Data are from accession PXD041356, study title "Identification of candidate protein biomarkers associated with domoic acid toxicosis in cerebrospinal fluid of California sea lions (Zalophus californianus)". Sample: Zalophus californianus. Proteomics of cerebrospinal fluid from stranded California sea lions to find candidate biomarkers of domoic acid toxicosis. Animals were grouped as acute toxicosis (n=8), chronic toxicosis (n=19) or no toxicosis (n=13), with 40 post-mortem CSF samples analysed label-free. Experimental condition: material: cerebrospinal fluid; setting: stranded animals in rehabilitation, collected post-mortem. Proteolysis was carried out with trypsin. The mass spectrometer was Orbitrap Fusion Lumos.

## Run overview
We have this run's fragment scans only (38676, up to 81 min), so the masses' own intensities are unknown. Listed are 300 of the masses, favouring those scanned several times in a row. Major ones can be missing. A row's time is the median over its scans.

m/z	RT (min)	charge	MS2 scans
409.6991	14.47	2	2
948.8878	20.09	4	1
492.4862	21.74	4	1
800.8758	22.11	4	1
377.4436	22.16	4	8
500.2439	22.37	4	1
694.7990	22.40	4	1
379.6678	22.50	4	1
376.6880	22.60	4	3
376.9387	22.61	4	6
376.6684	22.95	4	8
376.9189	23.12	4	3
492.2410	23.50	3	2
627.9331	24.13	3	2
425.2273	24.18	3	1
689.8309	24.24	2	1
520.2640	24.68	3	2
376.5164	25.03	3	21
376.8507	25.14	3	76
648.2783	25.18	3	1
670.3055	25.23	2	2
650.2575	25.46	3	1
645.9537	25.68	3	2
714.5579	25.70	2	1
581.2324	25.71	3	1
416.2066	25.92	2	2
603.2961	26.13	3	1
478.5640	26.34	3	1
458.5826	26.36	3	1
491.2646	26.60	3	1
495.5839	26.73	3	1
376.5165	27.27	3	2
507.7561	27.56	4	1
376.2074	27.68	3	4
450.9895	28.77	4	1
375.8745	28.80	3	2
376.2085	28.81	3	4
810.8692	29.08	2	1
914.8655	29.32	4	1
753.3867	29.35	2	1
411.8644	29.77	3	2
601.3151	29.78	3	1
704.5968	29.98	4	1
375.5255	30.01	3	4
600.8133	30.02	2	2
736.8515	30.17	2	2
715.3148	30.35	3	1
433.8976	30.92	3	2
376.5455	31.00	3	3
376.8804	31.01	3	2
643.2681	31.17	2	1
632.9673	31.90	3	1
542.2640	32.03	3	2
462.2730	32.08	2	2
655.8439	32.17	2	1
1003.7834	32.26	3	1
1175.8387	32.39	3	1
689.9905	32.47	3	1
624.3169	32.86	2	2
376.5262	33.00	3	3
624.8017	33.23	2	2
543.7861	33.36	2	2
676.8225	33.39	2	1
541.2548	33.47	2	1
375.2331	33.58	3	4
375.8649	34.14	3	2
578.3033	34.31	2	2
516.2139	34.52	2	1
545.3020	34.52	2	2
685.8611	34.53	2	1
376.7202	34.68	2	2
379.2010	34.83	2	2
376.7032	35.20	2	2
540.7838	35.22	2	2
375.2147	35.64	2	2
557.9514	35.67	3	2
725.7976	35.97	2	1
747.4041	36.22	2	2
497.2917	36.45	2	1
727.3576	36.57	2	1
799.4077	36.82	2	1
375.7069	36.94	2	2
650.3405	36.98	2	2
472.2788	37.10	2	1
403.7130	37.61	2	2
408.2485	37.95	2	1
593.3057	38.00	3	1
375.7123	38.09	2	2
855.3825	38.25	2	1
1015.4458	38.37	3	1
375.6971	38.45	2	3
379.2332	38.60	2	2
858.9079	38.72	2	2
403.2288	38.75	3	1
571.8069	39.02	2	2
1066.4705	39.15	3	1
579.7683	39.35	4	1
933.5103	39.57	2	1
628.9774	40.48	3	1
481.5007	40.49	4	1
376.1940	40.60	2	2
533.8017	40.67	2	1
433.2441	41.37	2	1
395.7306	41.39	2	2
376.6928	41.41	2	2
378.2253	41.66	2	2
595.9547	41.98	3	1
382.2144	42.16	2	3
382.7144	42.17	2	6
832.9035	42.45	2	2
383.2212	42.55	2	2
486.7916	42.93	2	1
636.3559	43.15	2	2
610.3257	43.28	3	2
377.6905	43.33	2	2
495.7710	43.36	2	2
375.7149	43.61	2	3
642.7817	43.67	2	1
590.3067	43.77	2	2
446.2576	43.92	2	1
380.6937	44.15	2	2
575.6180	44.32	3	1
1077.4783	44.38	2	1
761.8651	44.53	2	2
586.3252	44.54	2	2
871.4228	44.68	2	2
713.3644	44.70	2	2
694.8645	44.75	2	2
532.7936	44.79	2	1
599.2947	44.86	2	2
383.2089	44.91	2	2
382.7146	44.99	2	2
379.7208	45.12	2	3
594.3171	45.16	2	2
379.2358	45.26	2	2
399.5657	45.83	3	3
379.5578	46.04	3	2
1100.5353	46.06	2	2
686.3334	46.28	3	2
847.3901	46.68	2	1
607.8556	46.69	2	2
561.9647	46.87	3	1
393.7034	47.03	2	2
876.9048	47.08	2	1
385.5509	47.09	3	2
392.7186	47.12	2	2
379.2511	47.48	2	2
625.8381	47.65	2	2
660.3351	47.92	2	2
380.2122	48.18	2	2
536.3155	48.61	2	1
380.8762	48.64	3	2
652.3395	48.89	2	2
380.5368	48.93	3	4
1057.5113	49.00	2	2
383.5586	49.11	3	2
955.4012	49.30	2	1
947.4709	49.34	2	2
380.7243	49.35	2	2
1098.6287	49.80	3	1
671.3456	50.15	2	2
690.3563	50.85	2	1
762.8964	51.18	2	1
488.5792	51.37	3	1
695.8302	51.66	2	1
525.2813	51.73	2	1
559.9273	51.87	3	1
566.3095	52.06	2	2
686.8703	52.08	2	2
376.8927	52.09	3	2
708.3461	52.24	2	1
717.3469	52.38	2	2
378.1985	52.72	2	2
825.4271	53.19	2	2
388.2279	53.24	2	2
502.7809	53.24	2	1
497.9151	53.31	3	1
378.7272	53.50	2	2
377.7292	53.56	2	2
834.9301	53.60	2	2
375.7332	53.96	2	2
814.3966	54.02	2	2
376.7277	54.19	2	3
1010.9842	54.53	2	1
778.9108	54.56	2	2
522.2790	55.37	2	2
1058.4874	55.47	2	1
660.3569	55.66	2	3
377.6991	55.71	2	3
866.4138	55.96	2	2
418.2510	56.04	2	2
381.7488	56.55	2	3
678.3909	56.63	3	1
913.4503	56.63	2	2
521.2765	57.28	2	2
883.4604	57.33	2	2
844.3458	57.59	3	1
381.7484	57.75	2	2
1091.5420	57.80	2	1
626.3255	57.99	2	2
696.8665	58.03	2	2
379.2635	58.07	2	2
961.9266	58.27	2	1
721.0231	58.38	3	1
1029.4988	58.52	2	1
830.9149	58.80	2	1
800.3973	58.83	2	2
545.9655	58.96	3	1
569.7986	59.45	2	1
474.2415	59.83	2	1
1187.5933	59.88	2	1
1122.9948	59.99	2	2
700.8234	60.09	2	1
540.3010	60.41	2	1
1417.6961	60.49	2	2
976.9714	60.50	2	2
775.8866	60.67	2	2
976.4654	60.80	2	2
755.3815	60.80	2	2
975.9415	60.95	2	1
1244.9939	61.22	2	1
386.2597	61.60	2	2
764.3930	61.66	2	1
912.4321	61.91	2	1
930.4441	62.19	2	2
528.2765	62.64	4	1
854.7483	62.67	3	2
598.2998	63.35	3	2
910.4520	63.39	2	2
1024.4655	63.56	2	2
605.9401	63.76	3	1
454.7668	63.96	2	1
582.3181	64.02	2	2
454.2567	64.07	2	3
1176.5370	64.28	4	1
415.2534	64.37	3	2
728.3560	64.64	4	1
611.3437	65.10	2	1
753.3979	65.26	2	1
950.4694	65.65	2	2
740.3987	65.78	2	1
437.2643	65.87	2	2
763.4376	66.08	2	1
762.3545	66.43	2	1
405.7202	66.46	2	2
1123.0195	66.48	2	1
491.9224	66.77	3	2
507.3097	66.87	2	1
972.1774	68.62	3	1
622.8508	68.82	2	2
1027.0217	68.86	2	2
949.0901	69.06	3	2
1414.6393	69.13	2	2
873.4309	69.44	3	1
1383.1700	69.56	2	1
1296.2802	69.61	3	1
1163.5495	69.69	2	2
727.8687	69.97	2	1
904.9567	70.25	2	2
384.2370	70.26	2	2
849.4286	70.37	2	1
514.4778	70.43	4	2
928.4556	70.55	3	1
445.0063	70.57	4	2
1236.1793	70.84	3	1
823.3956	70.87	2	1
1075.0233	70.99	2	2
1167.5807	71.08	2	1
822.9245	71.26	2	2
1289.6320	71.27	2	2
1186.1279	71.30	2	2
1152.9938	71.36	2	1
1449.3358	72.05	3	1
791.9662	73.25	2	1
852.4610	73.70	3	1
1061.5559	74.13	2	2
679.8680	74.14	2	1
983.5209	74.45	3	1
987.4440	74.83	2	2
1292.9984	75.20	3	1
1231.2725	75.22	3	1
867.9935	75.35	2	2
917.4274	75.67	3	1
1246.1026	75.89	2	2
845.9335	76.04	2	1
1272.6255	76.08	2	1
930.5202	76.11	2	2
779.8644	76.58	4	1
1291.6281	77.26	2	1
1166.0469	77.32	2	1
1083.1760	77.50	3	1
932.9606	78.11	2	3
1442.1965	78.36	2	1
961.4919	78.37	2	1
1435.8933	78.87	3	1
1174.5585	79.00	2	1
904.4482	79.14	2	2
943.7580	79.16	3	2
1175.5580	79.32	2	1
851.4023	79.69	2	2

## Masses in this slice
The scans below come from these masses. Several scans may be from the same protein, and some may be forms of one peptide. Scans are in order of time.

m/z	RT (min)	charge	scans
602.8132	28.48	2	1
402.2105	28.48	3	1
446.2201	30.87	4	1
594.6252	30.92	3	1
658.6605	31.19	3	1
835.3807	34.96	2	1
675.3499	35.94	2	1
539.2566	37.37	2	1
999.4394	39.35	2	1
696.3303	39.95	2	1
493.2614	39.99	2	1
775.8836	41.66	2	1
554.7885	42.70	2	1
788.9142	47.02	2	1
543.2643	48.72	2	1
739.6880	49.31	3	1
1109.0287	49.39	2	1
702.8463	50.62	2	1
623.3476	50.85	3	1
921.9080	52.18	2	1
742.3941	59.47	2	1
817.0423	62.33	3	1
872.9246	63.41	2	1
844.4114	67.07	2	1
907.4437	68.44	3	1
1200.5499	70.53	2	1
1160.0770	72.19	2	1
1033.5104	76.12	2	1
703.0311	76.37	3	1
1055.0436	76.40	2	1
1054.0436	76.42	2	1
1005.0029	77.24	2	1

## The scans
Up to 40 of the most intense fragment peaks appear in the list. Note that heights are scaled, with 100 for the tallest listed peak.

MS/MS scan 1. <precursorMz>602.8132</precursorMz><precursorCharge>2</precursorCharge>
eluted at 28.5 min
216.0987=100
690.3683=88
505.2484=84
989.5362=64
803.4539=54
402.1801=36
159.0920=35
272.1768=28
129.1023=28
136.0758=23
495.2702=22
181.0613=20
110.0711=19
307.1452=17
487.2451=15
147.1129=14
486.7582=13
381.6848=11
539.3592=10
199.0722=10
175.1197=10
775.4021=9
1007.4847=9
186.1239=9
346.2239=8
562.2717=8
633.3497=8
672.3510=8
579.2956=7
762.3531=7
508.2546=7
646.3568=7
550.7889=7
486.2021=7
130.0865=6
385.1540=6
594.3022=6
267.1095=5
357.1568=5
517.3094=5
Fragment ions:
  129.1023 y1-H2O
  130.0865 y1-NH3
  147.1129 y1
  159.0920 imm. W
  186.1239 internal GK
  199.0722 b2-NH3
  216.0987 b2
  307.1452 y2
  385.1540 b3-NH3
  402.1801 b3
  486.7582 y8-NH3++
  487.2451 y4-H2O
  495.2702 y8++
  505.2484 y4
  550.7889 y9-NH3++
  594.3022 precursor-NH3++
  633.3497 y5
  672.3510 y6-H2O
  690.3683 y6
  803.4539 y7
  989.5362 y8
Rank 1: SQWIGKPTC[Carbamidomethyl]K, confident, 99%

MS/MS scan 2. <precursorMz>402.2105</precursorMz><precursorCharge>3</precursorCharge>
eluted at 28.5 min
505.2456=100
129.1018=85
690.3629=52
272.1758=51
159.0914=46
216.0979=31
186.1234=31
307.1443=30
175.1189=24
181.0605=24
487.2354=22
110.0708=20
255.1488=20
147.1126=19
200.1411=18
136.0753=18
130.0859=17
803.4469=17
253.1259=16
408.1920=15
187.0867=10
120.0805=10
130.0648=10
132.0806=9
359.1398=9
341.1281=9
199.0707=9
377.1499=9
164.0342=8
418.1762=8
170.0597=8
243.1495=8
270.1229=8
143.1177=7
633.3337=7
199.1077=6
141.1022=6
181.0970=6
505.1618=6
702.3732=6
Same neutral mass as scan 1, at another charge and at about the same time. Shared peaks include scan 1's b2, y1, y2, y4, y6 and y7.
Fragment ions:
  129.1018 y1-H2O
  130.0859 y1-NH3
  147.1126 y1
  159.0914 imm. W
  181.0970 internal PT-H2O
  186.1234 internal GK
  199.0707 b2-NH3
  199.1077 internal PT
  216.0979 b2
  253.1259 y4++
  307.1443 y2
  341.1281 internal PTC[Carbamidomethyl]-H2O
  359.1398 internal PTC[Carbamidomethyl]
  408.1920 y3
  487.2354 y4-H2O
  505.2456 y4
  690.3629 y6
  803.4469 y7
Rank 1: SQWIGKPTC[Carbamidomethyl]K, confident, 99%

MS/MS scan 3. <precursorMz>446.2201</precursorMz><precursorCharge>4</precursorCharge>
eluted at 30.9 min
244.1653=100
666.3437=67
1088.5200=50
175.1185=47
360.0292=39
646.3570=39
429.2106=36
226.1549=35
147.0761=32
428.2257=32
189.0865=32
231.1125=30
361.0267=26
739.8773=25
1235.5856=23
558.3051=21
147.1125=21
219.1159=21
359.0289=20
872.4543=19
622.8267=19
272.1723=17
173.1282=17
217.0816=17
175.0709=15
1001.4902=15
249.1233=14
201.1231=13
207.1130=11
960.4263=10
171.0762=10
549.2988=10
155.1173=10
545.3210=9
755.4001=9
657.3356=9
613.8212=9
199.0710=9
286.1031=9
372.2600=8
Fragment ions:
  147.0761 a2
  147.1125 y1
  175.0709 b2
  226.1549 y2-H2O
  244.1653 y2
  286.1031 b3-H2O
  372.2600 y3
  549.2988 y9-H2O++
  558.3051 y9++
  613.8212 y10-H2O++
  622.8267 y10++
  657.3356 y11-H2O++
  666.3437 y11++
  739.8773 y12++
Rank 1: SSEFSEEREESLKPK, confident, 99%

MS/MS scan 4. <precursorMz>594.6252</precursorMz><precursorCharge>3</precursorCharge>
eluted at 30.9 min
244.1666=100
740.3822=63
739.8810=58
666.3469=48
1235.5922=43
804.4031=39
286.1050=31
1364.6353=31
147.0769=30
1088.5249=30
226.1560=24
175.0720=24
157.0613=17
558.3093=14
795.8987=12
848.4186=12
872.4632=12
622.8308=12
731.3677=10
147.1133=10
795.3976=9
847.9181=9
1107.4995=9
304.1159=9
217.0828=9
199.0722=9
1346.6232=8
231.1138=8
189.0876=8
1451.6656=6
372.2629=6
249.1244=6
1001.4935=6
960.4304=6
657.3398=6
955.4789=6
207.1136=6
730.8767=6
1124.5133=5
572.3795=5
The same neutral mass as scan 3, at another charge and at about the same time. Shared peaks include scan 3's b2, y1, y2, y3, y9++, y10++, y11++ and y12++.
Fragment ions:
  147.0769 a2
  147.1133 y1
  157.0613 b2-H2O
  175.0720 b2
  189.0876 internal SE-CO
  199.0722 internal SE-H2O
  217.0828 internal SE
  226.1560 y2-H2O
  244.1666 y2
  286.1050 b3-H2O
  304.1159 b3
  372.2629 y3
  558.3093 y9++
  572.3795 y5
  622.8308 y10++
  657.3398 y11-H2O++
  666.3469 y11++
  730.8767 y12-H2O++
  731.3677 y12-NH3++
  739.8810 y12++
  740.3822 y12++ M+1
  795.3976 y13-H2O++
  795.8987 y13-H2O++ M+1
  804.4031 y13++
  847.9181 y14++
  848.4186 y14++ M+1
Rank 1: SSEFSEEREESLKPK, confident, 99%

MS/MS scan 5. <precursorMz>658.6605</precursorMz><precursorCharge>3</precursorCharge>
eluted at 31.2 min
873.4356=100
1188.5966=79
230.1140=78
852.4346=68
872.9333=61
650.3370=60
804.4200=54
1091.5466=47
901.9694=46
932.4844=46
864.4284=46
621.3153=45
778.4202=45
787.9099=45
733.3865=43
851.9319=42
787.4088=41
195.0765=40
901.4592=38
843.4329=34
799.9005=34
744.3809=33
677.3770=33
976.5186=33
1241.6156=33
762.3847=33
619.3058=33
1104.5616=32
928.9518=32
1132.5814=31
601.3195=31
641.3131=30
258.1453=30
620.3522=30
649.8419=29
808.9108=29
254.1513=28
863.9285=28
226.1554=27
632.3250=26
Fragment ions:
  230.1140 b2
  258.1453 y2-H2O
  621.3153 y10++
  632.3250 y5
  744.3809 y12++
  799.9005 y13-NH3++
  863.9285 y14-H2O++
  864.4284 y14-NH3++
  872.9333 y14++
  873.4356 y14++ M+1
  1104.5616 y9
  1241.6156 y10
Rank 1: TQEQFVHNETKNELEK, probable, 90%
Probably mixed in: KPDTIEVQQMK, 2+, precursor 658.85. Ions: b2 226.1554, y6 762.3847, y8 976.5186, y9 1091.5466, y10 1188.5966

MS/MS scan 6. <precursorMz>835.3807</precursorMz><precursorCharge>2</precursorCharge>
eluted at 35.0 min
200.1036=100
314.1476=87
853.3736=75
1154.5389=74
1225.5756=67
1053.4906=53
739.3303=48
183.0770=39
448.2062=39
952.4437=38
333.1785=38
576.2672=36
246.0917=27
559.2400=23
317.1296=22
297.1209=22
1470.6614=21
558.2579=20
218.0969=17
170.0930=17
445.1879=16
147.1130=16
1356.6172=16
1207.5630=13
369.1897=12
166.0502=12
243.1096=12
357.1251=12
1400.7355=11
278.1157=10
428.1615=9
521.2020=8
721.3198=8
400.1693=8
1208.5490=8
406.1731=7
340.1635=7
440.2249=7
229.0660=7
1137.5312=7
Fragment ions:
  147.1130 y1
  183.0770 b2-NH3
  200.1036 b2
  218.0969 internal NM-CO
  243.1096 internal QN
  246.0917 internal NM
  278.1157 internal NY
  297.1209 b3-NH3
  314.1476 b3
  317.1296 internal NMA
  333.1785 y3
  406.1731 internal NYQ
  428.1615 b4-NH3
  445.1879 b4
  448.2062 y4
  521.2020 internal NYQD
  558.2579 y5-H2O
  559.2400 y5-NH3
  576.2672 y5
  721.3198 y6-H2O
  739.3303 y6
  853.3736 y7
  952.4437 y8
  1053.4906 y9
  1154.5389 y10
  1207.5630 y11-H2O
  1208.5490 y11-NH3
  1225.5756 y11
  1356.6172 y12
  1470.6614 y13
Rank 1: AQNMATTVNYQDGEK, confident, 99%

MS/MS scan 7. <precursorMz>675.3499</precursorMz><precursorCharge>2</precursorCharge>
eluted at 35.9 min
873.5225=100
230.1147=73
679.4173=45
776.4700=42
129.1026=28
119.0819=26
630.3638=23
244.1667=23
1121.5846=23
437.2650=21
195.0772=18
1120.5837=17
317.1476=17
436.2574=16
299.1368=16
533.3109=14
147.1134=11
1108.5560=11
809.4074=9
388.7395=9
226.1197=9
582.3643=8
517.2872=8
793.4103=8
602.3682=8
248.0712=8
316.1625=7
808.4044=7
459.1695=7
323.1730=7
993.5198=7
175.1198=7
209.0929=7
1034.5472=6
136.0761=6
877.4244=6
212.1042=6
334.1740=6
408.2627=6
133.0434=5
Fragment ions:
  129.1026 y1-H2O
  133.0434 imm. C(cam)
  147.1134 y1
  212.1042 b2-H2O
  226.1197 internal PQ
  230.1147 b2
  244.1667 y2
  248.0712 internal SC[Carbamidomethyl]
  299.1368 b3-H2O
  317.1476 b3
  323.1730 internal PPQ
  388.7395 y7++
  436.2574 internal PPQI
  437.2650 y8++
  459.1695 b4-H2O
  533.3109 internal PPPQI
  582.3643 y5
  630.3638 internal PPPPQI
  679.4173 y6
  776.4700 y7
  873.5225 y8
  1120.5837 y10
  1121.5846 y10 M+1
Rank 1: TQSC[Carbamidomethyl]PPPPQIPK, confident, 99%

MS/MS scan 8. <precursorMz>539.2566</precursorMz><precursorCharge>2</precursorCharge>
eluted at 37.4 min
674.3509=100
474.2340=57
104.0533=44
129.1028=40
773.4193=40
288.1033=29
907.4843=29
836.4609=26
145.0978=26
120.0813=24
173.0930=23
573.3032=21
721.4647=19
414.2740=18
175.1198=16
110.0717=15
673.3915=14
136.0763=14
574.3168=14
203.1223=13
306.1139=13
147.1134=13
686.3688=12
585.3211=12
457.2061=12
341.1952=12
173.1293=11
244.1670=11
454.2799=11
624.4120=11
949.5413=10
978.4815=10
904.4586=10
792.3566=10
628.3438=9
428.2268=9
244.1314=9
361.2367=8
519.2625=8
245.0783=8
Fragment ions:
  104.0533 imm. M
  110.0717 imm. H
  120.0813 imm. F
  129.1028 y1-H2O
  147.1134 y1
  245.0783 b2
  341.1952 y3
  454.2799 y4
  585.3211 y5
  686.3688 y6
Rank 1: EDFTMIGHK, confident, 99%

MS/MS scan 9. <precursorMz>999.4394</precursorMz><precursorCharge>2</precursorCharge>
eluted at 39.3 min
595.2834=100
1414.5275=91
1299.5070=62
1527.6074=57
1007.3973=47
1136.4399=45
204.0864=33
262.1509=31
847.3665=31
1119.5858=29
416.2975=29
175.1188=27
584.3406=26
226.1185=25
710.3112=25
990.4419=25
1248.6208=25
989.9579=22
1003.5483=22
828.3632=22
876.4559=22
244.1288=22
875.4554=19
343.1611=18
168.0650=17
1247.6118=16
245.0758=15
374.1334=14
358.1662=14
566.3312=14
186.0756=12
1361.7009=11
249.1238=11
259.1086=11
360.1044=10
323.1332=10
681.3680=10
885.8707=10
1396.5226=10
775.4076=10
Fragment ions:
  175.1188 y1
  244.1288 internal DK
  262.1509 y2
  343.1611 b3
  566.3312 b5-H2O
  584.3406 b5
  595.2834 y5
  710.3112 y6
  828.3632 y13++
  847.3665 y7
  885.8707 y14++
  990.4419 precursor-H2O++
  1007.3973 y8
  1136.4399 y9
  1299.5070 y10
  1396.5226 y11-H2O
  1414.5275 y11
  1527.6074 y12
Rank 1: LNDKLDYEC[Carbamidomethyl]HDGFESR, confident, 99%

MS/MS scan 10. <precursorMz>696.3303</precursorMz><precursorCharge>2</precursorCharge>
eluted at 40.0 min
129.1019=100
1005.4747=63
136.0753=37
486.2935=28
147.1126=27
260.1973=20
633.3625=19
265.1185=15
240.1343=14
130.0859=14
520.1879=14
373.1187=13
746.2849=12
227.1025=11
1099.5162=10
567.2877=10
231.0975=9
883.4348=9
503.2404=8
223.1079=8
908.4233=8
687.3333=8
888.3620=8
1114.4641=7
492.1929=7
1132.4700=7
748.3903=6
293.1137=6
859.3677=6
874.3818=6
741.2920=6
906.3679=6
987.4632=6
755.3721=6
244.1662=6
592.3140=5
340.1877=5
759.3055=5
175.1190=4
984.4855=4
Fragment ions:
  129.1019 y1-H2O
  130.0859 y1-NH3
  147.1126 y1
  227.1025 internal PE
  231.0975 a2
  260.1973 y2
  340.1877 internal PEI
  373.1187 internal PC[Carbamidomethyl]D
  486.2935 y4
  503.2404 y8++
  520.1879 internal PC[Carbamidomethyl]DF
  567.2877 y9++
  633.3625 y5
  741.2920 b6-H2O
  746.2849 internal PC[Carbamidomethyl]DFPE
  748.3903 y6
  759.3055 b6
  888.3620 b7-H2O
  906.3679 b7
  908.4233 y7
  987.4632 y8-H2O
  1005.4747 y8
  1114.4641 b9-H2O
  1132.4700 b9
Rank 1: EEKPC[Carbamidomethyl]DFPEIK, confident, 99%

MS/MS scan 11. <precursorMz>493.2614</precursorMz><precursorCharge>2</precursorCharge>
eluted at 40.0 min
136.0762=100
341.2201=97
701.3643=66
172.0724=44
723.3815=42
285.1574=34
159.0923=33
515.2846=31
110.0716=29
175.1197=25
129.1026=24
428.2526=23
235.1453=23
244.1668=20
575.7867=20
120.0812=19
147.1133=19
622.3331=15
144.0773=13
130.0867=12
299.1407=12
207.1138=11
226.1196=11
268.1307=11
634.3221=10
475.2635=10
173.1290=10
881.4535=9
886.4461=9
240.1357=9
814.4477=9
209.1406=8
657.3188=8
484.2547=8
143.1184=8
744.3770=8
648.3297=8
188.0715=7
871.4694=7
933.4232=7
Fragment ions:
  129.1026 y1-H2O
  130.0867 y1-NH3
  144.0773 a2
  147.1133 y1
  159.0923 imm. W
  172.0724 b2
  244.1668 y2
  268.1307 b3-NH3
  285.1574 b3
  341.2201 y3
  428.2526 y4
  484.2547 precursor-H2O++
  515.2846 y5
  701.3643 y6
  814.4477 y7
  871.4694 y8
Rank 1: NGLWSSPPK, confident, 99%

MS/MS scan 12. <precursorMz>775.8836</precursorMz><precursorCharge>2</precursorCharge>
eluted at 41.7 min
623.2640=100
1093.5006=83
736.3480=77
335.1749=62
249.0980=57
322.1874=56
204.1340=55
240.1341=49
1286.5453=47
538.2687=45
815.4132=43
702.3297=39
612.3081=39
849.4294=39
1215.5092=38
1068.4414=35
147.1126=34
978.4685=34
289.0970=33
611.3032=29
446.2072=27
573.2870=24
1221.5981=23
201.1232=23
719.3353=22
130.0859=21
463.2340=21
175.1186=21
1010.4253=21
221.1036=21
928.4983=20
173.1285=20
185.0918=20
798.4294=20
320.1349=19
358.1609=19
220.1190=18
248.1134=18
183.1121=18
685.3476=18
Fragment ions:
  130.0859 y1-NH3
  147.1126 y1
  173.1285 a2
  183.1121 b2-H2O
  201.1232 b2
  204.1340 y2
  289.0970 internal C[Carbamidomethyl]Q
  335.1749 y3
  358.1609 internal DEI
  446.2072 y4-NH3
  463.2340 y4
  573.2870 b5
  611.3032 y10++
  623.2640 y5
  702.3297 b6
  719.3353 y12++
  736.3480 y6
  815.4132 b7
  849.4294 y7
  928.4983 b8
  978.4685 y8
  1093.5006 y9
  1221.5981 y10
Rank 1: ISEKDEIIC[Carbamidomethyl]QMGK, confident, 99%

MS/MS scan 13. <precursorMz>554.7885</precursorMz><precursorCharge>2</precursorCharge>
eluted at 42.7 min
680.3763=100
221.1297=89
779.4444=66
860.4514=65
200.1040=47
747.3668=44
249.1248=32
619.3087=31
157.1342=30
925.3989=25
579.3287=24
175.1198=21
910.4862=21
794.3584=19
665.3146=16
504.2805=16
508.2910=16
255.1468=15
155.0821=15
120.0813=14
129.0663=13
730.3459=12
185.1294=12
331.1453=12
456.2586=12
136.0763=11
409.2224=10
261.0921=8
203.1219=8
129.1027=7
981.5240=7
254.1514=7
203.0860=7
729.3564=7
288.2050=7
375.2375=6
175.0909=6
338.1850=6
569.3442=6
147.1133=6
Fragment ions:
  120.0813 imm. F
  175.1198 y1
  221.1297 a2
  249.1248 b2
  375.2375 y3
  504.2805 y4
  619.3087 y5
  729.3564 y6-H2O
  730.3459 y6-NH3
  747.3668 y6
  860.4514 y7
Rank 1: TFLQDETVR, confident, 99%
Probably mixed in: GAAMVTAVAYR, 2+, precursor 555.29. Ions: b2 129.0663, b3 200.1040, b4 331.1453, y2 338.1850, y3 409.2224, y4 508.2910, y5 579.3287, y6 680.3763, y7 779.4444, y8 910.4862, y9 981.5240

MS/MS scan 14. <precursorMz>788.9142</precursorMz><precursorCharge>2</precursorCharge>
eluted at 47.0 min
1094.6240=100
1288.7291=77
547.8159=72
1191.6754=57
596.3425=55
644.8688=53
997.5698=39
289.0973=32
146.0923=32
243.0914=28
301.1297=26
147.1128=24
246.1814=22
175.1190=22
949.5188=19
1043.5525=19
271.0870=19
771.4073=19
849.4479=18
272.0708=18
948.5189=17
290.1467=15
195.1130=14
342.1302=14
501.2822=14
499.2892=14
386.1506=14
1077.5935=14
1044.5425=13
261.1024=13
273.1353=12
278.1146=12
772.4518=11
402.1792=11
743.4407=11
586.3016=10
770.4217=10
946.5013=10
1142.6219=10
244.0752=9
Fragment ions:
  147.1128 y1
  195.1130 internal PP
  246.1814 y2
  261.1024 a2
  271.0870 b2-H2O
  272.0708 b2-NH3
  289.0973 b2
  386.1506 b3
  499.2892 y9++
  547.8159 y10++
  596.3425 y11++
  644.8688 y12++
  772.4518 y7
  997.5698 y9
  1077.5935 y10-NH3
  1094.6240 y10
  1191.6754 y11
  1288.7291 y12
Rank 1: QC[Carbamidomethyl]PPPPQLLNGEVK, confident, 99%

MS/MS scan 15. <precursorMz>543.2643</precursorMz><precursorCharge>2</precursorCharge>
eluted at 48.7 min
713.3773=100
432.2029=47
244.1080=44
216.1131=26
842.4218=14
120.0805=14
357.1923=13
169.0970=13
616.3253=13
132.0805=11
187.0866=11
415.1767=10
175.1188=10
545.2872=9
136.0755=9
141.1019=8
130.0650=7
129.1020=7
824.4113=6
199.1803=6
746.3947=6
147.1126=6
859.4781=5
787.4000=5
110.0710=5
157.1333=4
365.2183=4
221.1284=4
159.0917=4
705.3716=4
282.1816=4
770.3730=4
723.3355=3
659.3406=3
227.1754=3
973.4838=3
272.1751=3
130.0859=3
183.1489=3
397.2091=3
Fragment ions:
  141.1019 internal PA-CO
  159.0917 imm. W
  169.0970 internal PA
  175.1188 y1
  216.1131 a2
  244.1080 b2
  282.1816 internal PAI
  357.1923 y6++
  415.1767 y3-NH3
  432.2029 y3
  545.2872 y4
  616.3253 y5
  713.3773 y6
  824.4113 y7-H2O
  842.4218 y7
Rank 1: GWEPAIPC[Carbamidomethyl]R, confident, 99%

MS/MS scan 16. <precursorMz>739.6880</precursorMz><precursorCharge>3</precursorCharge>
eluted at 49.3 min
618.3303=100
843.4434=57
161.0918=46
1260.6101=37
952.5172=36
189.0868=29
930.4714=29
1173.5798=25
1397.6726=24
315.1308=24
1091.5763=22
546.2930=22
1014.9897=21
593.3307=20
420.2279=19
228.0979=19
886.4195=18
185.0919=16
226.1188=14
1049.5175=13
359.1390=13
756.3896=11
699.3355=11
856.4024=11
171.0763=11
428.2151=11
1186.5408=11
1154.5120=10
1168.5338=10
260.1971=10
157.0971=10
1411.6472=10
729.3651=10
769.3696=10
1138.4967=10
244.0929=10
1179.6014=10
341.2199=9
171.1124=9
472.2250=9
Fragment ions:
  157.0971 internal SP-CO
  161.0918 a2
  171.0763 b2-H2O
  185.0919 internal SP
  189.0868 b2
  226.1188 internal PQ
  228.0979 b3-H2O
  260.1971 y2
  315.1308 b4-H2O
  359.1390 internal PTC[Carbamidomethyl]
  420.2279 y3
  428.2151 b5-H2O
  472.2250 internal PTC[Carbamidomethyl]I
  618.3303 y5
  699.3355 y12++
  729.3651 y6-NH3
  843.4434 y7
  886.4195 y15++
  930.4714 y8
  1014.9897 y18++
  1173.5798 y10
  1260.6101 y11
  1397.6726 y12
Rank 1: TSGSITC[Carbamidomethyl]LHSGWSPQPTC[Carbamidomethyl]IK, confident, 99%

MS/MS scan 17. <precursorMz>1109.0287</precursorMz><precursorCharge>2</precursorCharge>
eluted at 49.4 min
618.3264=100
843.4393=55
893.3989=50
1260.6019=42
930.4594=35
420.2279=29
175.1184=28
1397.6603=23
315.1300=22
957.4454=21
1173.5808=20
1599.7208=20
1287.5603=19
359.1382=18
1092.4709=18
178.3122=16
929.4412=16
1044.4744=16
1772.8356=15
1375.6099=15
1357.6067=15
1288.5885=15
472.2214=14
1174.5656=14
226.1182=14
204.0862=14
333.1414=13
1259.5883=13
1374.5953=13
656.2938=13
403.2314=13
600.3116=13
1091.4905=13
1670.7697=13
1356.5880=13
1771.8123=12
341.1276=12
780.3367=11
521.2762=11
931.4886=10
The same neutral mass as scan 16, at another charge and at about the same time. The peaks in common include scan 16's y3, y5, y7, y8, y10, y11 and y12.
Fragment ions:
  226.1182 internal PQ
  315.1300 b4-H2O
  333.1414 b4
  341.1276 internal PTC[Carbamidomethyl]-H2O
  359.1382 internal PTC[Carbamidomethyl]
  420.2279 y3
  472.2214 internal PTC[Carbamidomethyl]I
  521.2762 y4
  600.3116 y5-H2O
  618.3264 y5
  843.4393 y7
  930.4594 y8
  957.4454 b9
  1044.4744 b10
  1173.5808 y10
  1259.5883 a12
  1260.6019 y11
  1287.5603 b12
  1356.5880 b13-H2O
  1374.5953 b13
  1375.6099 b13 M+1
  1397.6603 y12
  1599.7208 b15
  1670.7697 y14
  1771.8123 y15
Rank 1: TSGSITC[Carbamidomethyl]LHSGWSPQPTC[Carbamidomethyl]IK, confident, 99%

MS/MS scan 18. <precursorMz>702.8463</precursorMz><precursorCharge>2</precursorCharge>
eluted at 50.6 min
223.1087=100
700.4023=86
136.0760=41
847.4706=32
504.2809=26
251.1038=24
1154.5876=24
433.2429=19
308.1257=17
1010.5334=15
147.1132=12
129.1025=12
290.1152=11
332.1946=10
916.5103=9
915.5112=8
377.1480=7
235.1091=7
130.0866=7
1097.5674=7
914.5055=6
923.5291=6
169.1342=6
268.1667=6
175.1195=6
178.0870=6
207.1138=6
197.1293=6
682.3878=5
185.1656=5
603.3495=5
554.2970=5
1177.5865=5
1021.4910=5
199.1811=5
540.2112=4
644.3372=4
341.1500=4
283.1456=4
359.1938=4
Fragment ions:
  129.1025 y1-H2O
  130.0866 y1-NH3
  136.0760 imm. Y
  147.1132 y1
  169.1342 internal PV-CO
  197.1293 internal PV
  223.1087 a2
  251.1038 b2
  268.1667 internal PVA
  290.1152 b3-H2O
  308.1257 b3
  332.1946 y3
  377.1480 b4-H2O
  433.2429 y4
  504.2809 y5
  540.2112 b5-H2O
  554.2970 internal PVATGQ
  603.3495 y6
  682.3878 y7-H2O
  700.4023 y7
  847.4706 y8
  1010.5334 y9
  1097.5674 y10
  1154.5876 y11
Rank 1: SYGSYFPVATGQK, confident, 99%

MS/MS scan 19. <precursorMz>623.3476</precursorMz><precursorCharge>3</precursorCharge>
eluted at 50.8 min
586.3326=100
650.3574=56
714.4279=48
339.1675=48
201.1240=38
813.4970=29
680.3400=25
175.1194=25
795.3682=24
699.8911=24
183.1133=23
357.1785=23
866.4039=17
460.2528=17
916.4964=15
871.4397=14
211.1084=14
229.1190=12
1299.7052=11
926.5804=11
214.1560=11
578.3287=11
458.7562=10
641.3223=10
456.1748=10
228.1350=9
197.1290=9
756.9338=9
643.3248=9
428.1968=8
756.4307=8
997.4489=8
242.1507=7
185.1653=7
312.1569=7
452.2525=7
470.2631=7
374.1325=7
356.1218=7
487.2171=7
Fragment ions:
  175.1194 y1
  211.1084 b2-NH3
  228.1350 b2
  339.1675 b3-H2O
  357.1785 b3
  452.2525 b4-H2O
  470.2631 b4
  699.8911 y12++
  756.4307 y13++
  756.9338 y13++ M+1
Rank 1: VQELQDKLSPLAQ[Deamidated]ELR, unlikely, 30% or VQELQ[Deamidated]DKLSPLAQELR, unlikely, 25%
The site of the modification is ambiguous.

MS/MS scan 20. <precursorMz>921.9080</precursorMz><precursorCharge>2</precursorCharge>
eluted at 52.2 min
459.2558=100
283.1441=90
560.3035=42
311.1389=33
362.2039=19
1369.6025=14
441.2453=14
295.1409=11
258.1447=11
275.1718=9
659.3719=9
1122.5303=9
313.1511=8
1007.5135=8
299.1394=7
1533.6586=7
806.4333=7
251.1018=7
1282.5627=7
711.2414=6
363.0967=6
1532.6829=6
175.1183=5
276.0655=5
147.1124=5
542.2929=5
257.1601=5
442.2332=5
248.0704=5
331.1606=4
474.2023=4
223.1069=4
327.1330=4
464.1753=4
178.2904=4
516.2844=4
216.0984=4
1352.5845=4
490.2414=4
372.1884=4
Fragment ions:
  147.1124 y1
  216.0984 internal SQ
  223.1069 internal YS-CO
  248.0704 internal SC[Carbamidomethyl]
  251.1018 internal YS
  257.1601 y2-H2O
  258.1447 y2-NH3
  275.1718 y2
  276.0655 internal C[Carbamidomethyl]D
  283.1441 a2
  295.1409 internal PSQ-H2O
  299.1394 internal YY-CO
  311.1389 b2
  313.1511 internal PSQ
  327.1330 internal YY
  362.2039 y3
  363.0967 internal SC[Carbamidomethyl]D
  441.2453 y4-H2O
  442.2332 y4-NH3
  459.2558 y4
  464.1753 internal DSNF
  474.2023 b3
  542.2929 y5-H2O
  560.3035 y5
  659.3719 y6
  806.4333 y7
  1007.5135 y9
  1122.5303 y10
  1282.5627 y11
  1352.5845 y12-NH3
  1369.6025 y12
  1532.6829 y13
Rank 1: FYYSC[Carbamidomethyl]DSNFVTPSQK, confident, 99%

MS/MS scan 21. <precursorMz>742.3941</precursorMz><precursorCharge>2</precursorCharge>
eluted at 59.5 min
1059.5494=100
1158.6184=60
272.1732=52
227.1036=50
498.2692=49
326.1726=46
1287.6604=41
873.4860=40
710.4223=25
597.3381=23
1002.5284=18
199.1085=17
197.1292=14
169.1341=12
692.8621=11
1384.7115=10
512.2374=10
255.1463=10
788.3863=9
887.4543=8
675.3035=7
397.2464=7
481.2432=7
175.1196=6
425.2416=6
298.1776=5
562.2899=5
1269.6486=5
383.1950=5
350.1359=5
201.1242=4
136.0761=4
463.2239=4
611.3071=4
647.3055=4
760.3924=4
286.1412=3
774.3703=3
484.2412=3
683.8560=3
Fragment ions:
  136.0761 imm. Y
  169.1341 a2
  175.1196 y1
  197.1292 b2
  199.1085 internal PE-CO
  227.1036 internal PE
  255.1463 y2-NH3
  272.1732 y2
  286.1412 internal EVG
  298.1776 a3
  326.1726 b3
  350.1359 internal GEY
  383.1950 internal PEVG
  397.2464 a4
  425.2416 b4
  463.2239 internal GEYL
  481.2432 y4-NH3
  498.2692 y4
  512.2374 internal PEVGE
  597.3381 y5
  611.3071 b6
  675.3035 internal PEVGEY
  683.8560 y12-H2O++
  692.8621 y12++
  710.4223 y6
  774.3703 b7
  873.4860 y7
  887.4543 b8
  1002.5284 y8
  1059.5494 y9
  1158.6184 y10
  1269.6486 y11-H2O
  1287.6604 y11
  1384.7115 y12
Rank 1: VPEVGEYLVPEPR, confident, 99%

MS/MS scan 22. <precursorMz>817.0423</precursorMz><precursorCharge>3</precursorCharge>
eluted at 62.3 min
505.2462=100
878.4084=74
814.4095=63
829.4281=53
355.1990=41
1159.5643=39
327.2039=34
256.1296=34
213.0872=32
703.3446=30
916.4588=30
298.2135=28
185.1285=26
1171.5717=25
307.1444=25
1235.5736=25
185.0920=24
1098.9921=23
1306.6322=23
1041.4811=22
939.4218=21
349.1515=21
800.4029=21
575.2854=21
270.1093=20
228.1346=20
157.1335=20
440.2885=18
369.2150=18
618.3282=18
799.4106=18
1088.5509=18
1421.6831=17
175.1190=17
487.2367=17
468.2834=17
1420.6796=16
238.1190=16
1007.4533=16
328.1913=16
Fragment ions:
  270.1093 internal GPD
  307.1444 y2
  487.2367 y4-H2O
  505.2462 y4
  618.3282 y5
  829.4281 y7
  916.4588 y8
  939.4218 y15-NH3++
  1159.5643 y10
  1306.6322 y11
Rank 1: VGPDSVQC[Carbamidomethyl]YHFGWSPNLPTC[Carbamidomethyl]K, probable, 90%

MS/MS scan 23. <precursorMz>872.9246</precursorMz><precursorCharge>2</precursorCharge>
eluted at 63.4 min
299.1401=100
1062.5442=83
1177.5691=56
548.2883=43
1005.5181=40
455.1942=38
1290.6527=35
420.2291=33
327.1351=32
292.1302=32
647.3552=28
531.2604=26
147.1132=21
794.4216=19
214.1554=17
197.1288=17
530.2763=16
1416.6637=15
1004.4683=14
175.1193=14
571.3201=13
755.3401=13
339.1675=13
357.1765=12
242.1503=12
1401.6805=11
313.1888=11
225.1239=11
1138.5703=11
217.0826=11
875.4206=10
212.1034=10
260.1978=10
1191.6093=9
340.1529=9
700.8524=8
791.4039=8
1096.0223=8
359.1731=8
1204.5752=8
Fragment ions:
  147.1132 y1
  212.1034 internal PN
  214.1554 internal QL-CO
  242.1503 internal QL
  260.1978 y2
  292.1302 internal YQ
  299.1401 a2
  327.1351 b2
  357.1765 internal QLD
  359.1731 internal PNF
  420.2291 y3
  455.1942 b3
  530.2763 y4-H2O
  531.2604 y4-NH3
  548.2883 y4
  647.3552 y5
  700.8524 y12-H2O++
  794.4216 y6
  1005.5181 y8
  1062.5442 y9
  1177.5691 y10
  1290.6527 y11
  1401.6805 y12-NH3
Rank 1: YYQLDGPNFVQC[Carbamidomethyl]IK, confident, 99%

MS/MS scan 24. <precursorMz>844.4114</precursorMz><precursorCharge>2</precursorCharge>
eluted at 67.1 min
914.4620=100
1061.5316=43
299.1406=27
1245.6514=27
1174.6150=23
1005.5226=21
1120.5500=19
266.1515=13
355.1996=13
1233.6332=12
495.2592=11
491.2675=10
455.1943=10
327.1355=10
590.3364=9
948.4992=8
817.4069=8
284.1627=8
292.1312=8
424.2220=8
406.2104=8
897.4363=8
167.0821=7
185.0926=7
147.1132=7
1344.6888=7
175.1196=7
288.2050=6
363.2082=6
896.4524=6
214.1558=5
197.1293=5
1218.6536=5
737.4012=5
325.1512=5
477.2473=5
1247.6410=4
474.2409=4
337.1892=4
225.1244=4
Against scan 23, this peptide measures about 57.03 Da lighter. Shared peaks include that scan's b2, b3 and y1. Shifted by that mass: that scan's y3 to 363.2082, y4 to 491.2675, y5 to 590.3364, y6 to 737.4012, y8 to 948.4992.
Fragment ions:
  147.1132 y1
  299.1406 a2
  327.1355 b2
  363.2082 y3
  455.1943 b3
  474.2409 y4-NH3
  491.2675 y4
  590.3364 y5
  737.4012 y6
  948.4992 y8
  1005.5226 y9
  1120.5500 y10
  1233.6332 y11
Rank 1: YYQLDGPNFVQCIK, confident, 99%

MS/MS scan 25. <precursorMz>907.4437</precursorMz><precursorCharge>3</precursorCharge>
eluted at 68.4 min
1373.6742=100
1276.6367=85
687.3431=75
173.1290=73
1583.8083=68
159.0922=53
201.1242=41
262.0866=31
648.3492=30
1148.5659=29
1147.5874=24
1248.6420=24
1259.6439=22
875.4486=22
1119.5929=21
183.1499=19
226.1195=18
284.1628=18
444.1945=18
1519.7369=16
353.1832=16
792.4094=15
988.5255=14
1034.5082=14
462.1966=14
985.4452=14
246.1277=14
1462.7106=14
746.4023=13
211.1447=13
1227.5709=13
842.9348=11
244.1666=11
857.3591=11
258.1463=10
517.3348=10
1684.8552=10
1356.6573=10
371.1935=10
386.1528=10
Fragment ions:
  159.0922 imm. W
  173.1290 a2
  183.1499 internal PL-CO
  201.1242 b2
  211.1447 internal PL
  226.1195 internal PQ
  258.1463 y2-H2O
  262.0866 internal TC[Carbamidomethyl]
  284.1628 b3-H2O
  386.1528 internal PQC[Carbamidomethyl]
  444.1945 b4-H2O
  462.1966 b4
  517.3348 y4
  687.3431 y11++
  746.4023 y6
  792.4094 y13++
  842.9348 y14++
  875.4486 y7
  988.5255 y8
  1148.5659 y9
  1276.6367 y10
  1356.6573 y11-NH3
  1373.6742 y11
  1583.8083 y13
  1684.8552 y14
Rank 1: SITC[Carbamidomethyl]ISGMWTPLPQC[Carbamidomethyl]IENDKLEK, confident, 99%

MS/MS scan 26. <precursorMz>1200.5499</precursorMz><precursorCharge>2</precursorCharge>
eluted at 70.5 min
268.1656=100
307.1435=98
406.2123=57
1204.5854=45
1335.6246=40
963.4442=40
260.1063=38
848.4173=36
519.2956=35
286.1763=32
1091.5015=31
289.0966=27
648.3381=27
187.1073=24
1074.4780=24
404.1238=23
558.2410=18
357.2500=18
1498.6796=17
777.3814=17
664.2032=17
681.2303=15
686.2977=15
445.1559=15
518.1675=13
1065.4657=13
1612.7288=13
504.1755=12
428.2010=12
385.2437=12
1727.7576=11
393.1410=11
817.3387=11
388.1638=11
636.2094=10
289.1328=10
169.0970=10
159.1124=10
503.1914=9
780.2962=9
Fragment ions:
  159.1124 a2
  169.0970 b2-H2O
  187.1073 b2
  260.1063 internal VC[Carbamidomethyl]
  268.1656 b3-H2O
  286.1763 b3
  289.0966 internal C[Carbamidomethyl]Q
  289.1328 y2-H2O
  307.1435 y2
  357.2500 a4
  385.2437 b4
  388.1638 internal VC[Carbamidomethyl]Q
  393.1410 internal DNY
  404.1238 internal C[Carbamidomethyl]QD
  406.2123 y3
  445.1559 internal DAEE
  503.1914 internal VC[Carbamidomethyl]QD
  518.1675 internal C[Carbamidomethyl]QDN
  519.2956 y4
  648.3381 y5
  777.3814 y6
  848.4173 y7
  963.4442 y8
  1065.4657 b9
  1074.4780 y9-NH3
  1091.5015 y9
  1204.5854 y10
  1335.6246 y11
  1498.6796 y12
  1612.7288 y13
  1727.7576 y14
Rank 1: VSVVC[Carbamidomethyl]QDNYMLQDAEEIVC[Carbamidomethyl]K, confident, 99%

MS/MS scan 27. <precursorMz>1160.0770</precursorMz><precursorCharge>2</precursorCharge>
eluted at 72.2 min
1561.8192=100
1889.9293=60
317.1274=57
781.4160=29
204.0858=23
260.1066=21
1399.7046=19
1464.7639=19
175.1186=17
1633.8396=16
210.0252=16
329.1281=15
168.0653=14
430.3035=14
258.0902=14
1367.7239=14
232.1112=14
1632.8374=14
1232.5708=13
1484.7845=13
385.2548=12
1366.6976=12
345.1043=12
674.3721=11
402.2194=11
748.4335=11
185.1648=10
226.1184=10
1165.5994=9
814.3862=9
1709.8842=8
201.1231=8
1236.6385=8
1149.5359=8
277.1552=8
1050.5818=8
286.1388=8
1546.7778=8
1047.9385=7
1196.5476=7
Fragment ions:
  175.1186 y1
  201.1231 internal SI
  232.1112 a2
  258.0902 internal PC[Carbamidomethyl]
  260.1066 b2
  317.1274 b3
  329.1281 internal PC[Carbamidomethyl]A
  385.2548 y3
  748.4335 y6
  781.4160 y13++
  1367.7239 y11
  1464.7639 y12
  1561.8192 y13
  1632.8374 y14
  1633.8396 y14 M+1
  1889.9293 y16
Rank 1: C[Carbamidomethyl]VGLPC[Carbamidomethyl]APPEYVVEYSIPLR, probable, 90%

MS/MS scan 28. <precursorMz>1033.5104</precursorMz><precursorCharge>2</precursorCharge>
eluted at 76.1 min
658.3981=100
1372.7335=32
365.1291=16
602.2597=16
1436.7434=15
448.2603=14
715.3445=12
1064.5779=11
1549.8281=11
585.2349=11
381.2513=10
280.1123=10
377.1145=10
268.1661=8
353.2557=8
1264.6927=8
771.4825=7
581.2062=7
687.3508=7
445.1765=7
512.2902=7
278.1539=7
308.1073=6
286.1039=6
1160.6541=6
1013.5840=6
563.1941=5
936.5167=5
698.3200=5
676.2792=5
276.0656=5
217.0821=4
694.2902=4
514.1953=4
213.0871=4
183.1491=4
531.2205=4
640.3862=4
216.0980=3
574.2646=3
Fragment ions:
  213.0871 internal PD
  217.0821 b2
  268.1661 internal GLP
  276.0656 internal DC[Carbamidomethyl]
  278.1539 y2
  280.1123 internal C[Carbamidomethyl]F-CO
  308.1073 internal C[Carbamidomethyl]F
  365.1291 internal C[Carbamidomethyl]FG
  377.1145 b3
  381.2513 internal IPIG
  448.2603 y4
  512.2902 internal PIGLM
  531.2205 internal PDFGN
  563.1941 b5-H2O
  581.2062 b5
  602.2597 internal PDFGNA
  658.3981 y6
  676.2792 b6-H2O
  694.2902 b6
  771.4825 y7
  1013.5840 y10
  1160.6541 y11
  1372.7335 y13
Rank 1: TDC[Carbamidomethyl]FGLPDFGNAIPIGLMK, confident, 99%
Probably mixed in: TTTNVLGDSLGAGIVEYLSR, 2+, precursor 1033.54. Ions: y8 936.5167, y10 1064.5779, y12 1264.6927, y14 1436.7434, y15 1549.8281

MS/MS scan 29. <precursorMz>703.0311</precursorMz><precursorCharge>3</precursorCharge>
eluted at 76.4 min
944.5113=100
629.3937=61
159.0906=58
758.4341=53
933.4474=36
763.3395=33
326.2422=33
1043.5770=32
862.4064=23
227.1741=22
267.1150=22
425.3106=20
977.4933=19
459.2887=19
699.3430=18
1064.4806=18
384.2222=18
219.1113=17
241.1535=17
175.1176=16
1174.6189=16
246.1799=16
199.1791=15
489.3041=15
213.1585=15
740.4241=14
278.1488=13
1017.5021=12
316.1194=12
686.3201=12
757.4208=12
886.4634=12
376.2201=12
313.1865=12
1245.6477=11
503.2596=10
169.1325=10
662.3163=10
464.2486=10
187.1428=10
Fragment ions:
  159.0906 imm. W
  246.1799 y2
  267.1150 a2
  313.1865 internal NVV
  384.2222 internal GLNV
  459.2887 y4
  464.2486 y8-NH3++
  629.3937 y6
  740.4241 y7-H2O
  758.4341 y7
  763.3395 b7
  862.4064 b8
  933.4474 b9
  944.5113 y8
  1043.5770 y9
  1064.4806 b10
  1174.6189 y10
  1245.6477 y11
Rank 1: YMQSGPVVAMVWEGLNVVK, confident, 99%

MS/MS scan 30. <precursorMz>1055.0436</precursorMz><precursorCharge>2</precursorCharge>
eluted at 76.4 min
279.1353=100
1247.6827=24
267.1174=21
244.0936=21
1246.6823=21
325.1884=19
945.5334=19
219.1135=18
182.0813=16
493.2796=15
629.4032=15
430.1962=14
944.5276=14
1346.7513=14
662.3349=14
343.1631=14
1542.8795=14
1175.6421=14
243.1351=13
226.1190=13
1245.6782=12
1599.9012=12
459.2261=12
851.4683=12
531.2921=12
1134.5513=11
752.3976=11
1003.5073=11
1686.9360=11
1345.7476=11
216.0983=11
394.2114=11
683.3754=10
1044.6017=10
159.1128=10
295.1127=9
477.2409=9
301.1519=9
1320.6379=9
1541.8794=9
Fragment ions:
  267.1174 a2
  295.1127 b2
  629.4032 y6
  944.5276 y8
  945.5334 y8 M+1
  1245.6782 y11
  1246.6823 y11 M+1
  1247.6827 y11 M+2
Rank 1: YMQSGPVVAMVWEGLNVVK picked at isotope +2, possible, 60%

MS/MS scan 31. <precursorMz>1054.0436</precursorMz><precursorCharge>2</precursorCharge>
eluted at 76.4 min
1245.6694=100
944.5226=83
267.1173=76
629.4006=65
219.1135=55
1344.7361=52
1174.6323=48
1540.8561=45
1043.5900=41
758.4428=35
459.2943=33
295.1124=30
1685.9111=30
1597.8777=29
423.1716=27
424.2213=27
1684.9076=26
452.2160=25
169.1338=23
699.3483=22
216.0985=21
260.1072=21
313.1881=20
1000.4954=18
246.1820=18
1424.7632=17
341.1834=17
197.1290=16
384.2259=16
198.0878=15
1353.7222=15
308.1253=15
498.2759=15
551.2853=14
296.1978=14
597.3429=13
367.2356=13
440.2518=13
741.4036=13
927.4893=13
The same neutral mass as scan 29, at another charge and at about the same time. Shared peaks include that scan's y2, y4, y6, y7, y8, y9, y10 and y11.
Fragment ions:
  169.1338 internal PV-CO
  197.1290 internal PV
  198.0878 internal QS-H2O
  216.0985 internal QS
  246.1820 y2
  260.1072 internal MQ
  267.1173 a2
  295.1124 b2
  296.1978 internal PVV
  313.1881 internal NVV
  341.1834 internal SGPV
  367.2356 internal PVVA
  384.2259 internal GLNV
  423.1716 b3
  459.2943 y4
  498.2759 internal PVVAM
  597.3429 internal PVVAMV
  629.4006 y6
  758.4428 y7
  927.4893 y8-NH3
  944.5226 y8
  1043.5900 y9
  1174.6323 y10
  1245.6694 y11
  1344.7361 y12
  1540.8561 y14
  1597.8777 y15
  1684.9076 y16
  1685.9111 y16 M+1
Rank 1: YMQSGPVVAMVWEGLNVVK, confident, 99%

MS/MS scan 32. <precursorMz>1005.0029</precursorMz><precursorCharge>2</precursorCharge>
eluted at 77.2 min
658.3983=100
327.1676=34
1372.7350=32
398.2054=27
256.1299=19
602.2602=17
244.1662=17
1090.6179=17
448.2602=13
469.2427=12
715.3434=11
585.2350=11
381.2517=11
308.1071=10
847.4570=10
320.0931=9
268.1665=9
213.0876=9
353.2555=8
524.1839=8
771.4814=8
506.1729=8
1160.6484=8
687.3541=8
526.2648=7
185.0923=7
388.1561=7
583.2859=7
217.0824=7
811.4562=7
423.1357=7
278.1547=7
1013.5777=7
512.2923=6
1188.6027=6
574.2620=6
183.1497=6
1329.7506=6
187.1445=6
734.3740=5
Compared with scan 28, the neutral mass is about 57.01 Da lighter. The peaks in common include that scan's b2, y2, y4, y6, y7, y10, y11 and y13. Shifted by that mass: scan 28's b3 to 320.0931, b5 to 524.1839.
Fragment ions:
  217.0824 b2
  268.1665 internal GLP
  278.1547 y2
  308.1071 internal CFG
  320.0931 b3
  381.2517 internal IPIG
  423.1357 internal DCFG
  448.2602 y4
  506.1729 b5-H2O
  512.2923 internal PIGLM
  524.1839 b5
  602.2602 internal PDFGNA
  658.3983 y6
  771.4814 y7
  1013.5777 y10
  1160.6484 y11
  1372.7350 y13
Rank 1: TDCFGLPDFGNAIPIGLMK, confident, 99%

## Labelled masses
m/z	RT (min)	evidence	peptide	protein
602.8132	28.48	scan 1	SQWIGKPTC[Carbamidomethyl]K	CFH
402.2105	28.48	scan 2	SQWIGKPTC[Carbamidomethyl]K	CFH
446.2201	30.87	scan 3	SSEFSEEREESLKPK	CFH
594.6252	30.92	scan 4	SSEFSEEREESLKPK	CFH
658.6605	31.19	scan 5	TQEQFVHNETKNELEK	OPA1
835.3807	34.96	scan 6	AQNMATTVNYQDGEK	CFH
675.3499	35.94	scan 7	TQSC[Carbamidomethyl]PPPPQIPK	CFH
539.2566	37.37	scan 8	EDFTMIGHK	CFH
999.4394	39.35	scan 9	LNDKLDYEC[Carbamidomethyl]HDGFESR	CFH
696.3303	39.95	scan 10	EEKPC[Carbamidomethyl]DFPEIK	CFH
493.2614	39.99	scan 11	NGLWSSPPK	CFH
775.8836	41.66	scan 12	ISEKDEIIC[Carbamidomethyl]QMGK	CFH
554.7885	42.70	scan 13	TFLQDETVR	CFH
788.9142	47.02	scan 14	QC[Carbamidomethyl]PPPPQLLNGEVK	CFH
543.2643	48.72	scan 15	GWEPAIPC[Carbamidomethyl]R	CFH
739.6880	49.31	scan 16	TSGSITC[Carbamidomethyl]LHSGWSPQPTC[Carbamidomethyl]IK	CFH
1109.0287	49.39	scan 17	TSGSITC[Carbamidomethyl]LHSGWSPQPTC[Carbamidomethyl]IK	CFH
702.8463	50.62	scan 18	SYGSYFPVATGQK	CFH
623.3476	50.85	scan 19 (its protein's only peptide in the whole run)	VQELQDKLSPLAQ[Deamidated]ELR (only a guess)	APOA1 of Bos taurus, a contaminant, if the peptide is right (rests on one peptide)
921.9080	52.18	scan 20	FYYSC[Carbamidomethyl]DSNFVTPSQK	CFH
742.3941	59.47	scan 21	VPEVGEYLVPEPR	CFH
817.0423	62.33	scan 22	VGPDSVQC[Carbamidomethyl]YHFGWSPNLPTC[Carbamidomethyl]K	CFH
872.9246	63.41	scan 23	YYQLDGPNFVQC[Carbamidomethyl]IK	CFH
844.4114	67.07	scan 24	YYQLDGPNFVQCIK	CFH
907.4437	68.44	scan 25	SITC[Carbamidomethyl]ISGMWTPLPQC[Carbamidomethyl]IENDKLEK	CFH
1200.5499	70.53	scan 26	VSVVC[Carbamidomethyl]QDNYMLQDAEEIVC[Carbamidomethyl]K	CFH
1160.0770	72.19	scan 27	C[Carbamidomethyl]VGLPC[Carbamidomethyl]APPEYVVEYSIPLR	CFH
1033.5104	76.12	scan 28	TDC[Carbamidomethyl]FGLPDFGNAIPIGLMK	CFH
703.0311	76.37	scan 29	YMQSGPVVAMVWEGLNVVK	NME1
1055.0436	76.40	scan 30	YMQSGPVVAMVWEGLNVVK picked at isotope +2 (uncertain)	NME1, if the peptide is right
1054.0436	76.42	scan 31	YMQSGPVVAMVWEGLNVVK	NME1
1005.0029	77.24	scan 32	TDCFGLPDFGNAIPIGLMK	CFH

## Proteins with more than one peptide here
- Scans 1, 2, 3, 4, 6, 7, 8, 9, 10, 11, 12, 13, 14, 15, 16, 17, 18, 20, 21, 22, 23, 24, 25, 26, 27, 28 and 32: 22 peptides of Complement factor H isoform X2 (CFH, A0A6P9EY91). These scans cover residues 19-29, 38-65, 76-84, 103-111, 186-205, 226-241, 268-280, 301-321, 326-339, 419-450, 504-550, 579-593, 611-623, 630-649, 692-710, 726-749 and 858-866 of its 937 residues.